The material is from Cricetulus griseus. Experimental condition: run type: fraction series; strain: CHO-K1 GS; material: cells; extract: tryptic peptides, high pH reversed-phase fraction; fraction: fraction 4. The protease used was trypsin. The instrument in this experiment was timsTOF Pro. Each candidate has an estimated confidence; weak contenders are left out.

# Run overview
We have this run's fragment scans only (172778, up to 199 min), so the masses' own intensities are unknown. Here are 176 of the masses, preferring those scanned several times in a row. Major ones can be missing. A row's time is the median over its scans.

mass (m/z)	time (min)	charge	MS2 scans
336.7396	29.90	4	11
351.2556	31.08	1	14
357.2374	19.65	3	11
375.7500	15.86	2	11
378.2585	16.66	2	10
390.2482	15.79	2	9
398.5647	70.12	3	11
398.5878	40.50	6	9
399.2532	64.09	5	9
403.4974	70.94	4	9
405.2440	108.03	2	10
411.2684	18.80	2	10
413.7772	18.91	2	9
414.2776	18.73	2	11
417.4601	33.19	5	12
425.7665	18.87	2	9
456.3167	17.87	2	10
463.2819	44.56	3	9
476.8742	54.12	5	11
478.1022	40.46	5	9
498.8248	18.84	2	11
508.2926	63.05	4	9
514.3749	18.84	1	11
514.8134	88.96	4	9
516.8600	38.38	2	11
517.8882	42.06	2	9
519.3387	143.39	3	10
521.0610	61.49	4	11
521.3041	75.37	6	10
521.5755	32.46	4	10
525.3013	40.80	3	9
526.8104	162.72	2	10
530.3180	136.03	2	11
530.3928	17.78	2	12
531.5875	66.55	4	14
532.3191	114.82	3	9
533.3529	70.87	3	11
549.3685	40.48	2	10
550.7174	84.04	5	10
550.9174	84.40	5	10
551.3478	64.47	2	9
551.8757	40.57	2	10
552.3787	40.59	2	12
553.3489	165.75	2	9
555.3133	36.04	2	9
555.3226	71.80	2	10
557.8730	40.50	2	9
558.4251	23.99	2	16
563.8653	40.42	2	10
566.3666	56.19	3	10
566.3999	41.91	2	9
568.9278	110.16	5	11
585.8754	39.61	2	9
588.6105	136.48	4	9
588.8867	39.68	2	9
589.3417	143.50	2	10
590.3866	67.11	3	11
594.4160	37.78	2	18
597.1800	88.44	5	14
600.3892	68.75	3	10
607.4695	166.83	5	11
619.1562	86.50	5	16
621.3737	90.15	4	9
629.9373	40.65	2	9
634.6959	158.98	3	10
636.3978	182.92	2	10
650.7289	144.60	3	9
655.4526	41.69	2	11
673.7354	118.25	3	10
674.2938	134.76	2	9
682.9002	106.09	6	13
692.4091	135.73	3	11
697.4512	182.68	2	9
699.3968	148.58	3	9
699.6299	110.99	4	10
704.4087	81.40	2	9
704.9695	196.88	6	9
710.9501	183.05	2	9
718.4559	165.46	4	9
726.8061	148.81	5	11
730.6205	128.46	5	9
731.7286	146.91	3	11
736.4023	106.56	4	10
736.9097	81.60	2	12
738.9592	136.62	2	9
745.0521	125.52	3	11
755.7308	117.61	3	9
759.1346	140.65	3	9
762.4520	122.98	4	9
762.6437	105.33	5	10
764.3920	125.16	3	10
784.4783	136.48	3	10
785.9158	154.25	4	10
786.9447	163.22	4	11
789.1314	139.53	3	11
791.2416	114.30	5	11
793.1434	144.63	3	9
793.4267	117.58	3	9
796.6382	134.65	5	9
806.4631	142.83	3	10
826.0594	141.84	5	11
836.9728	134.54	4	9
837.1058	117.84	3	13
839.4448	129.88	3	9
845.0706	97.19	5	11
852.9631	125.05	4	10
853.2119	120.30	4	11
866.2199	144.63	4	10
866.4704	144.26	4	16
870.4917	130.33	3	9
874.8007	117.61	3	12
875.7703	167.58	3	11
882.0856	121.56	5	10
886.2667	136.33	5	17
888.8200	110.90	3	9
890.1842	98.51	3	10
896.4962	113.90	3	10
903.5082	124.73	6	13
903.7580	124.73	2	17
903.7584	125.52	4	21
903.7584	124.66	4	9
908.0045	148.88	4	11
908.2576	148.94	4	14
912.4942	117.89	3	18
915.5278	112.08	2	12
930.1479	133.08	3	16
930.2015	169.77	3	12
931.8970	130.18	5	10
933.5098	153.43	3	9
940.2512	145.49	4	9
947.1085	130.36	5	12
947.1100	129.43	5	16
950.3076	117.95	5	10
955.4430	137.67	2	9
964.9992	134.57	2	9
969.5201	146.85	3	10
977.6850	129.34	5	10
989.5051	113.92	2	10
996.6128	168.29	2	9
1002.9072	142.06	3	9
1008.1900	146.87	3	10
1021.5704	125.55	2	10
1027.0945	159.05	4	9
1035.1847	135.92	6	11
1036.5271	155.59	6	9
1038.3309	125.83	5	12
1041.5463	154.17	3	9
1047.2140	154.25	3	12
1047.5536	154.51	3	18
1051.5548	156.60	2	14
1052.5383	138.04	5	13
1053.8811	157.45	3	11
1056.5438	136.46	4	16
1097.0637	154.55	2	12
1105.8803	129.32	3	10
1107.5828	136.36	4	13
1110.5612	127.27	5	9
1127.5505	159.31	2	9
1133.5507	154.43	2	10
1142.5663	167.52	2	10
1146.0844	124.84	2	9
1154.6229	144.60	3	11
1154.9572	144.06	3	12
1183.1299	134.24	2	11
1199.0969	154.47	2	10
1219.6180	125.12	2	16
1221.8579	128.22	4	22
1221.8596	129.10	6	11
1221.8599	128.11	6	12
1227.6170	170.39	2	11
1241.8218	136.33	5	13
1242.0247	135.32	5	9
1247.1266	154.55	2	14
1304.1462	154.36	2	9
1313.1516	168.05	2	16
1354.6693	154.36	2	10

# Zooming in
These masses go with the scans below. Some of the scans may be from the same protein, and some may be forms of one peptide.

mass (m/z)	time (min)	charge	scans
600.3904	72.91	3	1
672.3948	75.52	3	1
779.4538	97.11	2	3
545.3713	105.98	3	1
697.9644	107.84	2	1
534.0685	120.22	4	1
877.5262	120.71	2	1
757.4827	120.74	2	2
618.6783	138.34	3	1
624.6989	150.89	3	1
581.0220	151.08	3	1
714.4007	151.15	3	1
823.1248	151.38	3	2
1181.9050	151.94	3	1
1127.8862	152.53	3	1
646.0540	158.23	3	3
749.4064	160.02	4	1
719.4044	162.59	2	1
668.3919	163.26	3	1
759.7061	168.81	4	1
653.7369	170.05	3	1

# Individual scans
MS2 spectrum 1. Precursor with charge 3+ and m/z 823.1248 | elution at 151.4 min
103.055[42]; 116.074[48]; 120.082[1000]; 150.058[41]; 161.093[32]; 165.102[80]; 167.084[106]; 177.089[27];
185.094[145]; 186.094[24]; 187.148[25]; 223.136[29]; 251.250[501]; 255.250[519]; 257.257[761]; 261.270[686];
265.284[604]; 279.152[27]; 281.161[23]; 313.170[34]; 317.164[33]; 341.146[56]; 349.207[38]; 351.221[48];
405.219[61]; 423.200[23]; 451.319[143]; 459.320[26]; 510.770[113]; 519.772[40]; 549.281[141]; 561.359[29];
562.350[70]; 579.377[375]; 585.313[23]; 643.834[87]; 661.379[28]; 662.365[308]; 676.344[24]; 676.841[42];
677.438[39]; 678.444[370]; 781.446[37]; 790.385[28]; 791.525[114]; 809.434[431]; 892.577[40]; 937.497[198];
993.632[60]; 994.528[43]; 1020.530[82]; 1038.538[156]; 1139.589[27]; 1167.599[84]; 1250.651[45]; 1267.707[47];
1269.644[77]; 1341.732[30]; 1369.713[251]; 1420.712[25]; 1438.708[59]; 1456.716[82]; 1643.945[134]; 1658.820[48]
Annotation:
451.319 y1 +K(+304.21)
579.377 y2 +Q
678.444 y3 +V
791.525 y4 +L
892.577 y5 +T
993.632 y6 +T
549.281 b2 +(+304.21)-ED
662.365 b3 +L
809.434 b4 +F
937.497 b5 +Q
1038.538 b6 +T
562.350 y2-NH3
1020.530 b6-H2O
1167.599 b7-H2O
1456.716 b10-H2O
1658.820 b12-H2O
120.082 immonium F
Proposed sequence: (+304.21)-EDLFQTFTTSTTLVQK(+304.21) (almost certain, 99%)
From: Inactive tyrosine-protein kinase PEAK1 (Peak1, A0A9J7FWT7)

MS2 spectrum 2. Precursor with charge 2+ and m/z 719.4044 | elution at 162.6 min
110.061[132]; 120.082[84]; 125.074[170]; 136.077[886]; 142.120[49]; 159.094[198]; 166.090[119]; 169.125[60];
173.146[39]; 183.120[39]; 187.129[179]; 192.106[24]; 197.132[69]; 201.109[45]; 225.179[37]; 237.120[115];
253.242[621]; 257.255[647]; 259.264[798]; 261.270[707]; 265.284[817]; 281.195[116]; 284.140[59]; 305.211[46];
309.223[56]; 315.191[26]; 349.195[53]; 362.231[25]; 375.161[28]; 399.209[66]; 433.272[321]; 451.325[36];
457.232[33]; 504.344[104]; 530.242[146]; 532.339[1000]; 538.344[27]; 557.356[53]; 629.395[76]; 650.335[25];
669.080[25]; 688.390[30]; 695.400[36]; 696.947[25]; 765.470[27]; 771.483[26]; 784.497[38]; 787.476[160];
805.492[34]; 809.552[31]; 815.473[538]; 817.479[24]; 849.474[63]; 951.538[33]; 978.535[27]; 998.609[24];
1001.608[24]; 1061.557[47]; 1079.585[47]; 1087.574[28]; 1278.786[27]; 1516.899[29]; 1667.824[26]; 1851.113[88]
Annotation:
362.231 b1 +(+304.21)-G
433.272 b2 +A
532.339 b3 +V
629.395 b4 +P
815.473 b5 +W
978.535 b6 +Y
1079.585 b7 +T
1061.557 b7-H2O
504.344 a3
787.476 a5
136.077 immonium Y
159.094 immonium W
Proposed sequence: (+304.21)-GAVPWYTINL (almost certain, 98%)
From: Acid ceramidase (Asah1, A0A9J7EZ11)

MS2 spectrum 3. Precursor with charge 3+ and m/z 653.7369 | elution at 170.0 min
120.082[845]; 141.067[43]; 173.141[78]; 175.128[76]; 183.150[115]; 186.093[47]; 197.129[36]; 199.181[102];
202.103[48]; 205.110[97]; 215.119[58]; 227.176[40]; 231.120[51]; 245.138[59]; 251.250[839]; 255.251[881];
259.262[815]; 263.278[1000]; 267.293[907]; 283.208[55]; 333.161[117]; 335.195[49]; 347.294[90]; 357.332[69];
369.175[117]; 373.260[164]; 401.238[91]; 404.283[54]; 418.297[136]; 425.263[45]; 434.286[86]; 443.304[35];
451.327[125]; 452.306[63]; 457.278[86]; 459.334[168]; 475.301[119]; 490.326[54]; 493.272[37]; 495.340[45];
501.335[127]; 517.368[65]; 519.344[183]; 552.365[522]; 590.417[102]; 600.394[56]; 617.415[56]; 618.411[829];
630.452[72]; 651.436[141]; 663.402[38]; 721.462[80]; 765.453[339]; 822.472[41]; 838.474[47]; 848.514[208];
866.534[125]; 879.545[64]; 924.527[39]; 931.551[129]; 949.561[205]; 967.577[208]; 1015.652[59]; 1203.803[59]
Annotation:
552.365 y2 +TK(+304.21)
651.436 y3 +V
879.545 y5 +ID
418.297 b1 +(+304.21)-L
519.344 b2 +T
618.411 b3 +V
866.534 b5 +FT
967.577 b6 +T
434.286 y1-NH3
501.335 b2-H2O
600.394 b3-H2O
848.514 b5-H2O
949.561 b6-H2O
590.417 a3
120.082 immonium F
Proposed sequence: (+304.21)-LTVFTTLIDVTK(+304.21) (almost certain, 99%)
From: Acid ceramidase (Asah1, A0A9J7EZ11)

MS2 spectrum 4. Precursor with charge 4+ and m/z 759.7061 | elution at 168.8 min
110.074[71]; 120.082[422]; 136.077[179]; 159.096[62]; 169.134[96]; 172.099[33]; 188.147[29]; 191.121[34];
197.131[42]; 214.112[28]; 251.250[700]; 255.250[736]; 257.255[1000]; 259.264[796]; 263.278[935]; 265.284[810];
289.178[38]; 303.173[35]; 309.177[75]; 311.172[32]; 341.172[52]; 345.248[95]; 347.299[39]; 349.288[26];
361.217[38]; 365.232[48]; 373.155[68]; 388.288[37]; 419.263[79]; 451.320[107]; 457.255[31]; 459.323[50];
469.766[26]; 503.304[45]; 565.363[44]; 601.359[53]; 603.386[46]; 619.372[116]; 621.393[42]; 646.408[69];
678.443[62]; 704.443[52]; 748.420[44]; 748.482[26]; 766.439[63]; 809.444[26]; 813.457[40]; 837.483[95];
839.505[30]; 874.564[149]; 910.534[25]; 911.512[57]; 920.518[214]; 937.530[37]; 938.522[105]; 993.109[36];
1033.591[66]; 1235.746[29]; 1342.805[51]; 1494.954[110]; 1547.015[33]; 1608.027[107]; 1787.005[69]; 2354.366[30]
Annotation:
451.320 y1 +K(+304.21)
565.363 y2 +N
678.443 y3 +L
874.564 y5 +PV
1494.954 y8 +STK(+304.21)
1608.027 y9 +L
993.109 y12²⁺ +YDV
419.263 b1 +(+304.21)-N
619.372 b3 +LS
766.439 b4 +F
837.483 b5 +A
938.522 b6 +T
601.359 b3-H2O
748.420 b4-H2O
920.518 b6-H2O
1033.591 b7-H2O
910.534 a6
621.393 internal STK(+304.21)
120.082 immonium F
136.077 immonium Y
Proposed sequence: (+304.21)-NLSFATIYDVLSTK(+304.21)PVLNK(+304.21) (almost certain, 99%)
From: Acid ceramidase (Asah1, A0A9J7EZ11)

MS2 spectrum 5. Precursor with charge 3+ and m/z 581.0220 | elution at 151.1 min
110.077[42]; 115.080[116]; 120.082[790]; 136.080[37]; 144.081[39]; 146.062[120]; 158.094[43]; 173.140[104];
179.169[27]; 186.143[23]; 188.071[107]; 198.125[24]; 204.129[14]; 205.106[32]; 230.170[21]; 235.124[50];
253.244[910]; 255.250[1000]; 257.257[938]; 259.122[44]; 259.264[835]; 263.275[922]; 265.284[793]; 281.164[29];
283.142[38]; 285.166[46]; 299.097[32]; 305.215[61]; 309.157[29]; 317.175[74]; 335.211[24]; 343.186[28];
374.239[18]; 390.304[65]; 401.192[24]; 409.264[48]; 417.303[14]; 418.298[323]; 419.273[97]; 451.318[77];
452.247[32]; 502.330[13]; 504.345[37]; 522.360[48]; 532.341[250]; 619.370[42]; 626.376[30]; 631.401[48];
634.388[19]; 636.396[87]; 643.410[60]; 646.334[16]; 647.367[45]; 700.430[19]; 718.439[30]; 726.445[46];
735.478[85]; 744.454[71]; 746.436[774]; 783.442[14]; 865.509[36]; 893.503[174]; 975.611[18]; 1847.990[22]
Annotation:
451.318 y1 +K(+304.21)
522.360 y2 +A
636.396 y3 +N
735.478 y4 +V
532.341 b2 +(+304.21)-NL
631.401 b3 +V
746.436 b4 +D
893.503 b5 +F
619.370 y3-NH3
718.439 y4-NH3
504.345 a2
865.509 a5
120.082 immonium F
305.215 intact tag
Proposed sequence: (+304.21)-NLVDFIVNAK(+304.21) (highly likely, 85%); (+304.21)-LNVDFIVNAK(+304.21) (less likely, 10%)
The order of two neighbouring residues is in doubt.
From: PWWP domain containing 3B (Pwwp3b, A0A8C2LVS9)

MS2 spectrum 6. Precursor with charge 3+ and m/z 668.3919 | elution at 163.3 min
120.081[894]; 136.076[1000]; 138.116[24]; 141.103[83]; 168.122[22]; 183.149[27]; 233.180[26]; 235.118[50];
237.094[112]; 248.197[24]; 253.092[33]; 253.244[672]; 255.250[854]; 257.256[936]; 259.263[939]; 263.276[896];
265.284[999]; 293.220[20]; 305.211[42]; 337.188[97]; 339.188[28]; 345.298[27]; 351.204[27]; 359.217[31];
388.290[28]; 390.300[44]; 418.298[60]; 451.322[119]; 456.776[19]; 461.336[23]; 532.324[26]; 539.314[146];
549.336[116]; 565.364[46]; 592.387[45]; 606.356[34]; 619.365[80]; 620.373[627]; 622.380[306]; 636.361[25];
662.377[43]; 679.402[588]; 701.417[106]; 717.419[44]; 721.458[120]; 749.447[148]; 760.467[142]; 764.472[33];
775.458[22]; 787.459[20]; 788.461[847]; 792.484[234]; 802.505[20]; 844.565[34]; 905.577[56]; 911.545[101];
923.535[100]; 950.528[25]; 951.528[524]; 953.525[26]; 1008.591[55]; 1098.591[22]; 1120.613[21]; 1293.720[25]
Annotation:
451.322 y1 +K(+304.21)
565.364 y2 +N
622.380 y3 +G
679.402 y4 +G
792.484 y5 +L
905.577 y6 +I
418.298 b1 +(+304.21)-L
549.336 b2 +M
620.373 b3 +A
717.419 b4 +P
788.461 b5 +A
951.528 b6 +Y
1098.591 b7 +F
775.458 y5-NH3
390.300 a1
760.467 a5
923.535 a6
662.377 precursor-H2O³⁺
120.081 immonium F
136.076 immonium Y
305.211 intact tag
Proposed sequence: (+304.21)-LMAPAYFILGGNK(+304.21) (almost certain, 99%)
From: Acid ceramidase (Asah1, A0A9J7EZ11)

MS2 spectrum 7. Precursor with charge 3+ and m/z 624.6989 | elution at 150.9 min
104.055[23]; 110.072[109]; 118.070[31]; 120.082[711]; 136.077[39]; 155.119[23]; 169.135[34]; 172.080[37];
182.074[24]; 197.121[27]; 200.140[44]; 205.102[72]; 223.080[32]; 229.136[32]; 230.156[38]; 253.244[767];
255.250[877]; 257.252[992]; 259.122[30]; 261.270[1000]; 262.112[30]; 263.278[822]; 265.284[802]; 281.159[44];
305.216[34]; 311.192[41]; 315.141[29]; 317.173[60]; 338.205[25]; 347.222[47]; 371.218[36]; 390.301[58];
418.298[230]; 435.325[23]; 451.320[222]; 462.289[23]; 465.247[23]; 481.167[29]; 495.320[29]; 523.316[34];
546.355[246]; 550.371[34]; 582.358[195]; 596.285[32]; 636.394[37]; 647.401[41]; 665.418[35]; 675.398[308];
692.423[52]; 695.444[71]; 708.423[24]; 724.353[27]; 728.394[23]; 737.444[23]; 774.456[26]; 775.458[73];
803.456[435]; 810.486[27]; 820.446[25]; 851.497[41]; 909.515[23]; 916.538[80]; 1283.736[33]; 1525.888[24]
Annotation:
451.320 y1 +K(+304.21)
582.358 y2 +M
695.444 y3 +L
418.298 b1 +(+304.21)-L
546.355 b2 +Q
675.398 b3 +E
803.456 b4 +Q
916.538 b5 +I
390.301 a1
647.401 a3
775.458 a4
120.082 immonium F
305.216 intact tag
Proposed sequence: (+304.21)-LQEQIFNLMK(+304.21) (almost certain, 99%)
From: Regulator of G-protein signaling 10-like protein (H671_3g9112, A0A061IDI0)

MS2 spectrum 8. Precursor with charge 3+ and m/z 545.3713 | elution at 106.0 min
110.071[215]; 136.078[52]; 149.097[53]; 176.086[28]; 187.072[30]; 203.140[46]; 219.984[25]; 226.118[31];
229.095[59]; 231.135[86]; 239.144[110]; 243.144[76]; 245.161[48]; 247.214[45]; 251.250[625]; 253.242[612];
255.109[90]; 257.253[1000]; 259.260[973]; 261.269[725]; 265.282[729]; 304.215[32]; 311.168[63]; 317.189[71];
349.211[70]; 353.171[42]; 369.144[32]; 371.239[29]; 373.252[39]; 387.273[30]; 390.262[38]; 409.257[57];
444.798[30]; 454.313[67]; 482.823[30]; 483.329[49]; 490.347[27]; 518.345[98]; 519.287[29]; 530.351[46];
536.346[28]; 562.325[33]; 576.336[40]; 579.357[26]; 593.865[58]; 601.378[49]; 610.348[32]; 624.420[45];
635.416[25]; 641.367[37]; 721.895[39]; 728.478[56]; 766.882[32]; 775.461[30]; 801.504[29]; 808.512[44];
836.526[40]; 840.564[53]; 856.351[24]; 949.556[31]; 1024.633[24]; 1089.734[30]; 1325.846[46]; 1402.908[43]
Annotation:
387.273 y3 +VLR
840.564 y7
454.313 b3²⁺ +(+304.21)-GK(+304.21)L
518.345 b4²⁺ +Q
624.420 b6²⁺ +LV
Proposed sequence: (+304.21)-GK(+304.21)LQLVVLR (highly likely, 90%)
From: Tight junction protein 2 (LOC107976993, A0A8C2MZK3)

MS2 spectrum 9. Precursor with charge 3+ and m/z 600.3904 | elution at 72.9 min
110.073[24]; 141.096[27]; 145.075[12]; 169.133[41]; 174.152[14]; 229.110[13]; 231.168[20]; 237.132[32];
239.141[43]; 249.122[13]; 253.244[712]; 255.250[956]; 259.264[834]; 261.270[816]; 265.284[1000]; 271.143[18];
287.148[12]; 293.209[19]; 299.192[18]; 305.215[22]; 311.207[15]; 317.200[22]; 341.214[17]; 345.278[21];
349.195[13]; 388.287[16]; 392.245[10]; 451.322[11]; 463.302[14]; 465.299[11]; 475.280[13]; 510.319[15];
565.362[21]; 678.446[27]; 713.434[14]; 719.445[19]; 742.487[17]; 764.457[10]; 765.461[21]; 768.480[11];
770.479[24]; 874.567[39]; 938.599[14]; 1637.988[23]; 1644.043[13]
Relative to scan 4, this peptide measures about 1236.65 Da lighter. Shared peaks include scan 4's y1, y2, y3 and y5.
Annotation:
451.322 y1 +K(+304.21)
565.362 y2 +N
678.446 y3 +L
874.567 y5 +PV
392.245 b1 +(+304.21)-S
463.302 b3²⁺ +TK(+304.21)
475.280 b2-H2O
465.299 a2
305.215 intact tag
Proposed sequence: (+304.21)-STK(+304.21)PVLNK(+304.21) (more likely than not, 80%)
From: Acid ceramidase (Asah1, A0A9J7EZ11), if the peptide is right

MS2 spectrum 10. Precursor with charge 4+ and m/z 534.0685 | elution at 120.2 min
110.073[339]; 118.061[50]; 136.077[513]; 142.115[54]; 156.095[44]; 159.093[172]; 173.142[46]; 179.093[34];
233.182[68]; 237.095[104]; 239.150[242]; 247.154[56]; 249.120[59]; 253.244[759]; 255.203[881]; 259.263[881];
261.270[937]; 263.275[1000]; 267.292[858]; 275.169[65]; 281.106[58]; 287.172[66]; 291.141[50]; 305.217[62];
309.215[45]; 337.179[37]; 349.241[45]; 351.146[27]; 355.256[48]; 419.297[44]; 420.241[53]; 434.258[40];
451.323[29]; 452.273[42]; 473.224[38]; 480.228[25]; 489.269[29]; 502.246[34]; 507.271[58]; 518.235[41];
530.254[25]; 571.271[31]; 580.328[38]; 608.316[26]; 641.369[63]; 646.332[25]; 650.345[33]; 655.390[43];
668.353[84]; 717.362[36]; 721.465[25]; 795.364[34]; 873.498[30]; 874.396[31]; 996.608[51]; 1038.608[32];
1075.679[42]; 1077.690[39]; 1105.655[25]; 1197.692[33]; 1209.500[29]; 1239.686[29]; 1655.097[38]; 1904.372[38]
Annotation: no ion series assigned
Proposed sequence: no reliable match

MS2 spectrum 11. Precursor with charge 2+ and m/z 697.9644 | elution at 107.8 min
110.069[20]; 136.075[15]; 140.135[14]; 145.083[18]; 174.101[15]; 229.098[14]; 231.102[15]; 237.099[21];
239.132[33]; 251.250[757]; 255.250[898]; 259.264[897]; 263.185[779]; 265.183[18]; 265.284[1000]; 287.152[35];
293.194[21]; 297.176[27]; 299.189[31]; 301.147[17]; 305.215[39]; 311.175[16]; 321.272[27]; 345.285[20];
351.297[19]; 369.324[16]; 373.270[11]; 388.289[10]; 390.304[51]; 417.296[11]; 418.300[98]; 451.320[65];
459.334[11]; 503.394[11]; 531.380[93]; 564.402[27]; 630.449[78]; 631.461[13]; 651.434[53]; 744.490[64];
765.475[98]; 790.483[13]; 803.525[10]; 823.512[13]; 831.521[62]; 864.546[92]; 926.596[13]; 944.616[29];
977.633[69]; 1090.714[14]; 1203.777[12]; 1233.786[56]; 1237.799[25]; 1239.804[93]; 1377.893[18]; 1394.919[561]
Annotation:
451.320 y1 +K(+304.21)
564.402 y2 +L
651.434 y3 +S
765.475 y4 +N
864.546 y5 +V
977.633 y6 +I
418.300 b1 +(+304.21)-I
531.380 b2 +I
630.449 b3 +V
744.490 b4 +N
831.521 b5 +S
944.616 b6 +L
926.596 b6-H2O
390.304 a1
803.525 a5
1394.919 precursor
305.215 intact tag
Proposed sequence: (+304.21)-IIVNSLK(+304.21) (highly likely, 85%)
From: Acid ceramidase (Asah1, A0A9J7EZ11)

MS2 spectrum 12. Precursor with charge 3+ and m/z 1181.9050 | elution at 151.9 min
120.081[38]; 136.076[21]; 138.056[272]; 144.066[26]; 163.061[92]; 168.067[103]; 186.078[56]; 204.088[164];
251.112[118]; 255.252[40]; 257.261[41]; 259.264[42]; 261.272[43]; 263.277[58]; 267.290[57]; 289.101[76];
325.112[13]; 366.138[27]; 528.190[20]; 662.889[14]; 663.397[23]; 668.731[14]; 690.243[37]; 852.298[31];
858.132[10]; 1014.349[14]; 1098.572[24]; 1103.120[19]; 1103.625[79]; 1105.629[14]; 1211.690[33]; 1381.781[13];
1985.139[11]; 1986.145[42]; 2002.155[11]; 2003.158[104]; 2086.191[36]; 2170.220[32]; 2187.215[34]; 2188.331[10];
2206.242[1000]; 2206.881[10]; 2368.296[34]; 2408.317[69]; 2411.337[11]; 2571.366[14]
Annotation: no ion series assigned
Proposed sequence: unassigned

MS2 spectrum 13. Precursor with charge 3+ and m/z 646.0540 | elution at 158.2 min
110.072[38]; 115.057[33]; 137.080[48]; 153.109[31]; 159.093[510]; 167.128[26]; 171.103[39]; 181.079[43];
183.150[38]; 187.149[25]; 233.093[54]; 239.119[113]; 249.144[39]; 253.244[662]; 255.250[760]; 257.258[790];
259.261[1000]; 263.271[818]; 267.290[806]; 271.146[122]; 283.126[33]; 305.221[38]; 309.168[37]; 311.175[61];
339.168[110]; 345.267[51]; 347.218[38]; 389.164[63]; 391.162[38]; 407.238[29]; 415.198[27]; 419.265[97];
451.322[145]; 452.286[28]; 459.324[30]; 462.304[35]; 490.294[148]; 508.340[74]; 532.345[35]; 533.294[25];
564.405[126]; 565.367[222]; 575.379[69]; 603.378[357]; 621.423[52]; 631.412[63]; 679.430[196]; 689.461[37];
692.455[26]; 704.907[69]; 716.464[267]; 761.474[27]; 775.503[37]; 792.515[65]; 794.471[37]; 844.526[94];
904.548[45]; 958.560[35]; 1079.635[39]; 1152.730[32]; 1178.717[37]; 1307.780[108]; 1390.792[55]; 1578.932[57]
Annotation:
451.322 y1 +K(+304.21)
564.405 y2 +I
679.430 y3 +D
792.515 y4 +L
490.294 b2 +(+304.21)-NA
603.378 b3 +L
716.464 b4 +L
844.526 b5 +Q
958.560 b6 +N
462.304 a2
575.379 a3
415.198 internal WLD
159.093 immonium W
Proposed sequence: (+304.21)-NALLQNWLDIK(+304.21) (almost certain, 99%)
From: Inactive tyrosine-protein kinase PEAK1 (Peak1, A0A9J7FWT7)

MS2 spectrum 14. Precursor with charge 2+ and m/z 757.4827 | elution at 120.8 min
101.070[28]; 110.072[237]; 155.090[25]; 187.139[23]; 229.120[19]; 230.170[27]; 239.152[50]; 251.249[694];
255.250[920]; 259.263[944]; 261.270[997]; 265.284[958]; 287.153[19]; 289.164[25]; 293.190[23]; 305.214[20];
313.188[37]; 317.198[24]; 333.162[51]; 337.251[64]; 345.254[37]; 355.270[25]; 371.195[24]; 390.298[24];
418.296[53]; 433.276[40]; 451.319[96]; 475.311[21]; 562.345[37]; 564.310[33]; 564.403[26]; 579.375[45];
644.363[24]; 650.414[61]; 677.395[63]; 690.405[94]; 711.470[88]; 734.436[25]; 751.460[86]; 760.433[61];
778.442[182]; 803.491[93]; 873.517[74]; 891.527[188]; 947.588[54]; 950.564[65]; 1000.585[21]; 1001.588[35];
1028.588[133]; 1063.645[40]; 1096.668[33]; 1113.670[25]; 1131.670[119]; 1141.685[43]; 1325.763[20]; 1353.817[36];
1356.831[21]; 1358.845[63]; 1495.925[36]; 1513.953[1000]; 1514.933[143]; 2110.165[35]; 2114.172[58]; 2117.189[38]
Annotation:
451.319 y1 +K(+304.21)
564.403 y2 +I
711.470 y3 +F
1096.668 y7
418.296 b1 +(+304.21)-L
475.311 b2 +G
562.345 b3 +S
690.405 b4 +Q
803.491 b5 +I
950.564 b6 +F
1063.645 b7 +I
390.298 a1
1513.953 precursor
101.070 immonium Q
305.214 intact tag
Proposed sequence: (+304.21)-LGSQIFIK(+304.21) (highly likely, 90%)
From: Tight junction protein 2 (LOC107976993, A0A8C2MZK3)

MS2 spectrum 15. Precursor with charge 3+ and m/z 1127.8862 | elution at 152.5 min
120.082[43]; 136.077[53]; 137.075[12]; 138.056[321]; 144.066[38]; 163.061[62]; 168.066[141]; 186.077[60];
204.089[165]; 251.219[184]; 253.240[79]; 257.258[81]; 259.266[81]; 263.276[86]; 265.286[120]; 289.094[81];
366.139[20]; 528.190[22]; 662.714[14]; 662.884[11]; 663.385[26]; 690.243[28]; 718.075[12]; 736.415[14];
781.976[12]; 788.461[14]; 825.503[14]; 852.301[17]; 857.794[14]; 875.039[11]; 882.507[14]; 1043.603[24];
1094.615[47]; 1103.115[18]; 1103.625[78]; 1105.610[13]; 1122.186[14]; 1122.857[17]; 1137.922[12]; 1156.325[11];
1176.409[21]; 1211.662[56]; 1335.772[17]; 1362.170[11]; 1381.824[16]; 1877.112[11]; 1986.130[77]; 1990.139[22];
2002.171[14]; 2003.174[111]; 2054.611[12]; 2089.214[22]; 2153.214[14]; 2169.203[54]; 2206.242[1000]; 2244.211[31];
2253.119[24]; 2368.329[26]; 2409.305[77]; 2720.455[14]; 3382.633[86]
Annotation: no ion series assigned
Proposed sequence: no reliable match

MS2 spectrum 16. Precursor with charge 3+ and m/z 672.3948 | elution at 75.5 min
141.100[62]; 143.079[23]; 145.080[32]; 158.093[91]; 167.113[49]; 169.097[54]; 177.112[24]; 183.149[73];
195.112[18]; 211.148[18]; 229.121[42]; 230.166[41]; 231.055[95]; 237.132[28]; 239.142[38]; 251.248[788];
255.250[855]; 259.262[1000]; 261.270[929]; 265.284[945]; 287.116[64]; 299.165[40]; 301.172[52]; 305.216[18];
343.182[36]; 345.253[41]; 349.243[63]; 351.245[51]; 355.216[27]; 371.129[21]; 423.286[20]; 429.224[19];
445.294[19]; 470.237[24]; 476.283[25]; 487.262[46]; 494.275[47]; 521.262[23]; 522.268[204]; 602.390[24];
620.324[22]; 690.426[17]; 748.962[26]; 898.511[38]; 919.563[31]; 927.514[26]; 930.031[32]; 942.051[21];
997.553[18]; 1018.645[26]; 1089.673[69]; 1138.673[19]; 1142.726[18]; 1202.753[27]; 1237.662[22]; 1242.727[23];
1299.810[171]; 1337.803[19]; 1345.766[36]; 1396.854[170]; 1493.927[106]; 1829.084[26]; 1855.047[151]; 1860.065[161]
Annotation:
487.262 y5
919.563 y6 +K(+304.21)
1018.645 y7 +V
1089.673 y8 +A
1202.753 y9 +I
1299.810 y10 +P
1396.854 y11 +P
1493.927 y12 +P
522.268 b2 +(+304.21)-GC(+57.02)
997.553 b7
158.093 y1-NH3
470.237 y5-NH3
690.426 y11-NH3²⁺
494.275 a2
305.216 intact tag
Proposed sequence: (+304.21)-GC(+57.02)PPPIAVK(+304.21)PASGR (highly likely, 90%)
From: Tight junction protein 2 (LOC107976993, A0A8C2MZK3)

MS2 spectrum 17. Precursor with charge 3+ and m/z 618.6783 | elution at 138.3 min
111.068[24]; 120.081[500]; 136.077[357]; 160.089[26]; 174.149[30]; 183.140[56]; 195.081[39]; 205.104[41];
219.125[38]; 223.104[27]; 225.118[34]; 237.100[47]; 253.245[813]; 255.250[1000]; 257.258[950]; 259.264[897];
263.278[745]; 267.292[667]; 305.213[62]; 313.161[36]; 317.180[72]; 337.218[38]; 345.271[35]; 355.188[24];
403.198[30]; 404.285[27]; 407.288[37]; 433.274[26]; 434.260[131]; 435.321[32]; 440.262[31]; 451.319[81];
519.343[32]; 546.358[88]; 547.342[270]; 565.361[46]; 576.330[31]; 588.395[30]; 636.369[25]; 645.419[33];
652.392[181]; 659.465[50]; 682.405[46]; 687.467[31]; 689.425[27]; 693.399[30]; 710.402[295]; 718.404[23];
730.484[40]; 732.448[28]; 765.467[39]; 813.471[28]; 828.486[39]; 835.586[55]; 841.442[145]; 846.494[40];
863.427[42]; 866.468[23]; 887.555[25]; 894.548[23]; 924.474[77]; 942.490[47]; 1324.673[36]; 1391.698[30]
Annotation:
451.319 y1 +K(+304.21)
565.361 y2 +N
652.392 y3 +S
434.260 b1 +(+304.21)-E
547.342 b2 +I
710.402 b3 +Y
841.442 b4 +M
942.490 b5 +T
924.474 b5-H2O
519.343 a2
682.405 a3
120.081 immonium F
136.077 immonium Y
305.213 intact tag
Proposed sequence: (+304.21)-EIYMTFLSNK(+304.21) (almost certain, 99%)
From: Regulator of G-protein signaling 10-like protein (H671_3g9112, A0A061IDI0)

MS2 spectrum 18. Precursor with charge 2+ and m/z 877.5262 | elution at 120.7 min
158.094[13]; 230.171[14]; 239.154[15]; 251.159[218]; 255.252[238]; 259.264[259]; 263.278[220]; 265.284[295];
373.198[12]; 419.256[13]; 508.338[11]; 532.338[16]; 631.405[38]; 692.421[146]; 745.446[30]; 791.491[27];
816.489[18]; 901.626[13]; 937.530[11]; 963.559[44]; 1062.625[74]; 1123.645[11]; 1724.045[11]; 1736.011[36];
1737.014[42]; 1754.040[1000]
Annotation:
508.338 y2 +GK(+304.21)
692.421 y4 +PS
791.491 y5 +V
1123.645 y8 +NAF
419.256 b1 +(+304.21)-N
532.338 b2 +L
631.405 b3 +V
745.446 b4 +N
816.489 b5 +A
963.559 b6 +F
1062.625 b7 +V
1754.040 precursor
Proposed sequence: (+304.21)-NLVNAFVPSGK(+304.21) (almost certain, 99%)
From: Acid ceramidase (Asah1, A0A9J7EZ11)

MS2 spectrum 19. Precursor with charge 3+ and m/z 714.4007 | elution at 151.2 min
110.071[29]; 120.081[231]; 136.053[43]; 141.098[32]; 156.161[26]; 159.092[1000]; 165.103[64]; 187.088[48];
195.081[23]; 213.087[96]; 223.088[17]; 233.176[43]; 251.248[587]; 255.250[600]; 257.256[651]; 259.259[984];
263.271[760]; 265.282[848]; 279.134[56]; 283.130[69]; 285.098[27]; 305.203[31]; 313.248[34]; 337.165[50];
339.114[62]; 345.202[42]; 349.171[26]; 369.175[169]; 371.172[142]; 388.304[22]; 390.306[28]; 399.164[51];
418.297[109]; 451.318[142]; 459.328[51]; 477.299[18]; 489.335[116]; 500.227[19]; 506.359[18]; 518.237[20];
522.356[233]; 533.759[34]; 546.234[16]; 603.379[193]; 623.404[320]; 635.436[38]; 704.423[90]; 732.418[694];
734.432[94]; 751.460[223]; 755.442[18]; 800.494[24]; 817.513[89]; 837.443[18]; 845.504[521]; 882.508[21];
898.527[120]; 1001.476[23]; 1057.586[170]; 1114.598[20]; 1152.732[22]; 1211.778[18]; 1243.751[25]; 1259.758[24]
Annotation:
451.318 y1 +K(+304.21)
522.356 y2 +A
623.404 y3 +T
751.460 y4 +Q
898.527 y5 +F
418.297 b1 +(+304.21)-L
489.335 b2 +A
603.379 b3 +N
732.418 b4 +E
845.504 b5 +L
1057.586 b7 +PD
734.432 y4-NH3
390.306 a1
704.423 a4
817.513 a5
213.087 internal PD
399.164 internal PDW
546.234 internal PDWF
120.081 immonium F
159.092 immonium W
Proposed sequence: (+304.21)-LANELPDWFQTAK(+304.21) (almost certain, 99%)
From: Tight junction protein 2 (LOC107976993, A0A8C2MZK3)

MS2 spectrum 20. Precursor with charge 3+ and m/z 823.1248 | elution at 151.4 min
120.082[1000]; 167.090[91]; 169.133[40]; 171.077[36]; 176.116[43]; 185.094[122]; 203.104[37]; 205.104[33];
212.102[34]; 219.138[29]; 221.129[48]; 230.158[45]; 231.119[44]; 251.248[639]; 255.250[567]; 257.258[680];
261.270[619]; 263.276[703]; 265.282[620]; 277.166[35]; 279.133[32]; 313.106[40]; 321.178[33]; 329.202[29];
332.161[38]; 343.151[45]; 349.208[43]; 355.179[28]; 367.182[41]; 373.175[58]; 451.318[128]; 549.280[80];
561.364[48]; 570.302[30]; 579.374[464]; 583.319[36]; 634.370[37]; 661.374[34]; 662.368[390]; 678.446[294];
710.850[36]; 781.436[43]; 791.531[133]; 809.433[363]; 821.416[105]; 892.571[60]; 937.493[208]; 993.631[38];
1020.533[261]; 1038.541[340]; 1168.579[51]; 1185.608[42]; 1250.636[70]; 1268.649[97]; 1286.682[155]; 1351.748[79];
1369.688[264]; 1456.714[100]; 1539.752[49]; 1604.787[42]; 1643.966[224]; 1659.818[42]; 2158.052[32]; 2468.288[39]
Same precursor as scan 1 and at about the same time. Recurring here: that scan's b5, b6, y1, y2, y3, y4, y5 and y6.
Annotation:
451.318 y1 +K(+304.21)
579.374 y2 +Q
678.446 y3 +V
791.531 y4 +L
892.571 y5 +T
993.631 y6 +T
549.280 b2 +(+304.21)-ED
662.368 b3 +L
809.433 b4 +F
937.493 b5 +Q
1038.541 b6 +T
1185.608 b7 +F
561.364 y2-H2O
1020.533 b6-H2O
1168.579 b7-NH3
1268.649 b8-H2O
1369.688 b9-H2O
1456.714 b10-H2O
1659.818 b12-NH3
634.370 a3
781.436 a4
203.104 internal TT
120.082 immonium F
Proposed sequence: (+304.21)-EDLFQTFTTSTTLVQK(+304.21) (almost certain, 99%)
From: Inactive tyrosine-protein kinase PEAK1 (Peak1, A0A9J7FWT7)

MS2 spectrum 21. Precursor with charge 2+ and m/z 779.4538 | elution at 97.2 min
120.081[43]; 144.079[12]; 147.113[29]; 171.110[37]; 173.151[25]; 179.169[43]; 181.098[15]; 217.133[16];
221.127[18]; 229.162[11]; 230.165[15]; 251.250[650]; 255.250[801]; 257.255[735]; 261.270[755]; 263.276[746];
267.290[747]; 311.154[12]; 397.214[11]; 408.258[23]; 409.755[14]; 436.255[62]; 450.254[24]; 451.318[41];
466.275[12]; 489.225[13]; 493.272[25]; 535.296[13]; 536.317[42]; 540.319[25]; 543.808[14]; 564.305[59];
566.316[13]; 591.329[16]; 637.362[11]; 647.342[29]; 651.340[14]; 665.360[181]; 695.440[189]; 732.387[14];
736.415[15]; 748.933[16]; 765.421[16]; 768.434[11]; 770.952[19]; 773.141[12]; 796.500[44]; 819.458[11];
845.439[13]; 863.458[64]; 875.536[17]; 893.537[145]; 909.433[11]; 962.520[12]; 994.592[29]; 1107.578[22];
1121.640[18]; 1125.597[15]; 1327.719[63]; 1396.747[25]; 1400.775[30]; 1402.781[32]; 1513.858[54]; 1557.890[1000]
Annotation:
451.318 y1 +K(+304.21)
695.440 y3 +PF
893.537 y5 +PT
994.592 y6 +T
436.255 b1 +(+304.21)-M
493.272 b2 +G
564.305 b3 +A
665.360 b4 +T
863.458 b6 +PT
1107.578 b8 +PF
875.536 y5-H2O
647.342 b4-H2O
845.439 b6-H2O
408.258 a1
536.317 a3
637.362 a4
1557.890 precursor
120.081 immonium F
Proposed sequence: (+304.21)-MGATPTPFK(+304.21) (highly likely, 90%)
From: Tight junction protein 2 (LOC107976993, A0A8C2MZK3)

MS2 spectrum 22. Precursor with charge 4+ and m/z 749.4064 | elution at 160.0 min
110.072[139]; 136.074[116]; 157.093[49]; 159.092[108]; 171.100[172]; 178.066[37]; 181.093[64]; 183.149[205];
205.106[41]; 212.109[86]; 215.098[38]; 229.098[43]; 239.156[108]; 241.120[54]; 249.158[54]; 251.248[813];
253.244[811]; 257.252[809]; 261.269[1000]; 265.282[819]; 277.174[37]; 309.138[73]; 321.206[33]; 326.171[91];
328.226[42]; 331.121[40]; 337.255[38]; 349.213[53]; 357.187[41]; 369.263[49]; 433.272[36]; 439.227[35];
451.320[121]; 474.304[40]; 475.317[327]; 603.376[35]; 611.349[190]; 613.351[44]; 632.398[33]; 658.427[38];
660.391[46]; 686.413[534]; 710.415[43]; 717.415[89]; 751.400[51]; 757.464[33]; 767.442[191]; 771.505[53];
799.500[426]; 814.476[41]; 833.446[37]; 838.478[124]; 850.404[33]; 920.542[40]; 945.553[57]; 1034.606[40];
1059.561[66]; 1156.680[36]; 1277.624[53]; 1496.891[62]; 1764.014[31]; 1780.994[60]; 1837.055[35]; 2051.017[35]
Annotation:
451.320 y1 +K(+304.21)
611.349 y8²⁺
838.478 y12²⁺
433.272 b2 +(+304.21)-GA
Proposed sequence: (+304.21)-GAAM(+15.99)EPAELQNQLVSAEGRNRK(+304.21) picked at isotope +1 (about even, 55%)
From: Guanine nucleotide exchange factor MSS4 (Rabif, A0A9J7G181), if the peptide is right

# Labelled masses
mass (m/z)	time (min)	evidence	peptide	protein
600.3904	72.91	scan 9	(+304.21)-STK(+304.21)PVLNK(+304.21) (uncertain)	Asah1, if the peptide is right
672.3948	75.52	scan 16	(+304.21)-GC(+57.02)PPPIAVK(+304.21)PASGR	Tight junction protein 2 (A0A8C2MZK3)
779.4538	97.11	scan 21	(+304.21)-MGATPTPFK(+304.21)	Tight junction protein 2 (A0A8C2MZK3)
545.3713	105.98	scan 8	(+304.21)-GK(+304.21)LQLVVLR	Tight junction protein 2 (A0A8C2MZK3)
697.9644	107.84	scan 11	(+304.21)-IIVNSLK(+304.21)	Asah1
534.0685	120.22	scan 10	unlabelled	-
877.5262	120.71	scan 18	(+304.21)-NLVNAFVPSGK(+304.21)	Asah1
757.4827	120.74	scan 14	(+304.21)-LGSQIFIK(+304.21)	Tight junction protein 2 (A0A8C2MZK3)
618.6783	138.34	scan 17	(+304.21)-EIYMTFLSNK(+304.21)	Regulator of G-protein signaling 10-like protein (A0A061IDI0)
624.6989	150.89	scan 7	(+304.21)-LQEQIFNLMK(+304.21)	Regulator of G-protein signaling 10-like protein (A0A061IDI0)
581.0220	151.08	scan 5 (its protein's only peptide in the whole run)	(+304.21)-NLVDFIVNAK(+304.21)	Pwwp3b (rests on one peptide)
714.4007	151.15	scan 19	(+304.21)-LANELPDWFQTAK(+304.21)	Tight junction protein 2 (A0A8C2MZK3)
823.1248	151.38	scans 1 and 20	(+304.21)-EDLFQTFTTSTTLVQK(+304.21)	Peak1
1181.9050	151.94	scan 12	unlabelled	-
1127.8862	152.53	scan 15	unlabelled	-
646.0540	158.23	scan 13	(+304.21)-NALLQNWLDIK(+304.21)	Peak1
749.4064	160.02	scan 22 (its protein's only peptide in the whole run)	(+304.21)-GAAM(+15.99)EPAELQNQLVSAEGRNRK(+304.21) picked at isotope +1 (uncertain)	Rabif, if the peptide is right (rests on one peptide)
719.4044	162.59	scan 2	(+304.21)-GAVPWYTINL	Asah1
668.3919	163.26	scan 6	(+304.21)-LMAPAYFILGGNK(+304.21)	Asah1
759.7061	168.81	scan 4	(+304.21)-NLSFATIYDVLSTK(+304.21)PVLNK(+304.21)	Asah1
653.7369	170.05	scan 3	(+304.21)-LTVFTTLIDVTK(+304.21)	Asah1

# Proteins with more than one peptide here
- Scans 1, 13 and 20: 2 peptides of Inactive tyrosine-protein kinase PEAK1 (Peak1, A0A9J7FWT7). These scans cover residues 1661-1687 of its 1735 residues.
- Scans 2, 3, 4, 6, 11 and 18: 6 peptides of Acid ceramidase (Asah1, A0A9J7EZ11). These scans cover residues 100-109, 130-147, 330-342 and 403-433 of its 450 residues. Scan 9 may belong here too.
- Scans 7 and 17: 2 peptides of Regulator of G-protein signaling 10-like protein (H671_3g9112, A0A061IDI0). These scans cover residues 104-113 and 142-151 of its 193 residues.
- Scans 8, 14, 16, 19 and 21: 5 peptides of Tight junction protein 2 (LOC107976993, A0A8C2MZK3). These scans cover residues 324-331, 376-384, 453-461, 748-760 and 1030-1043 of its 1184 residues.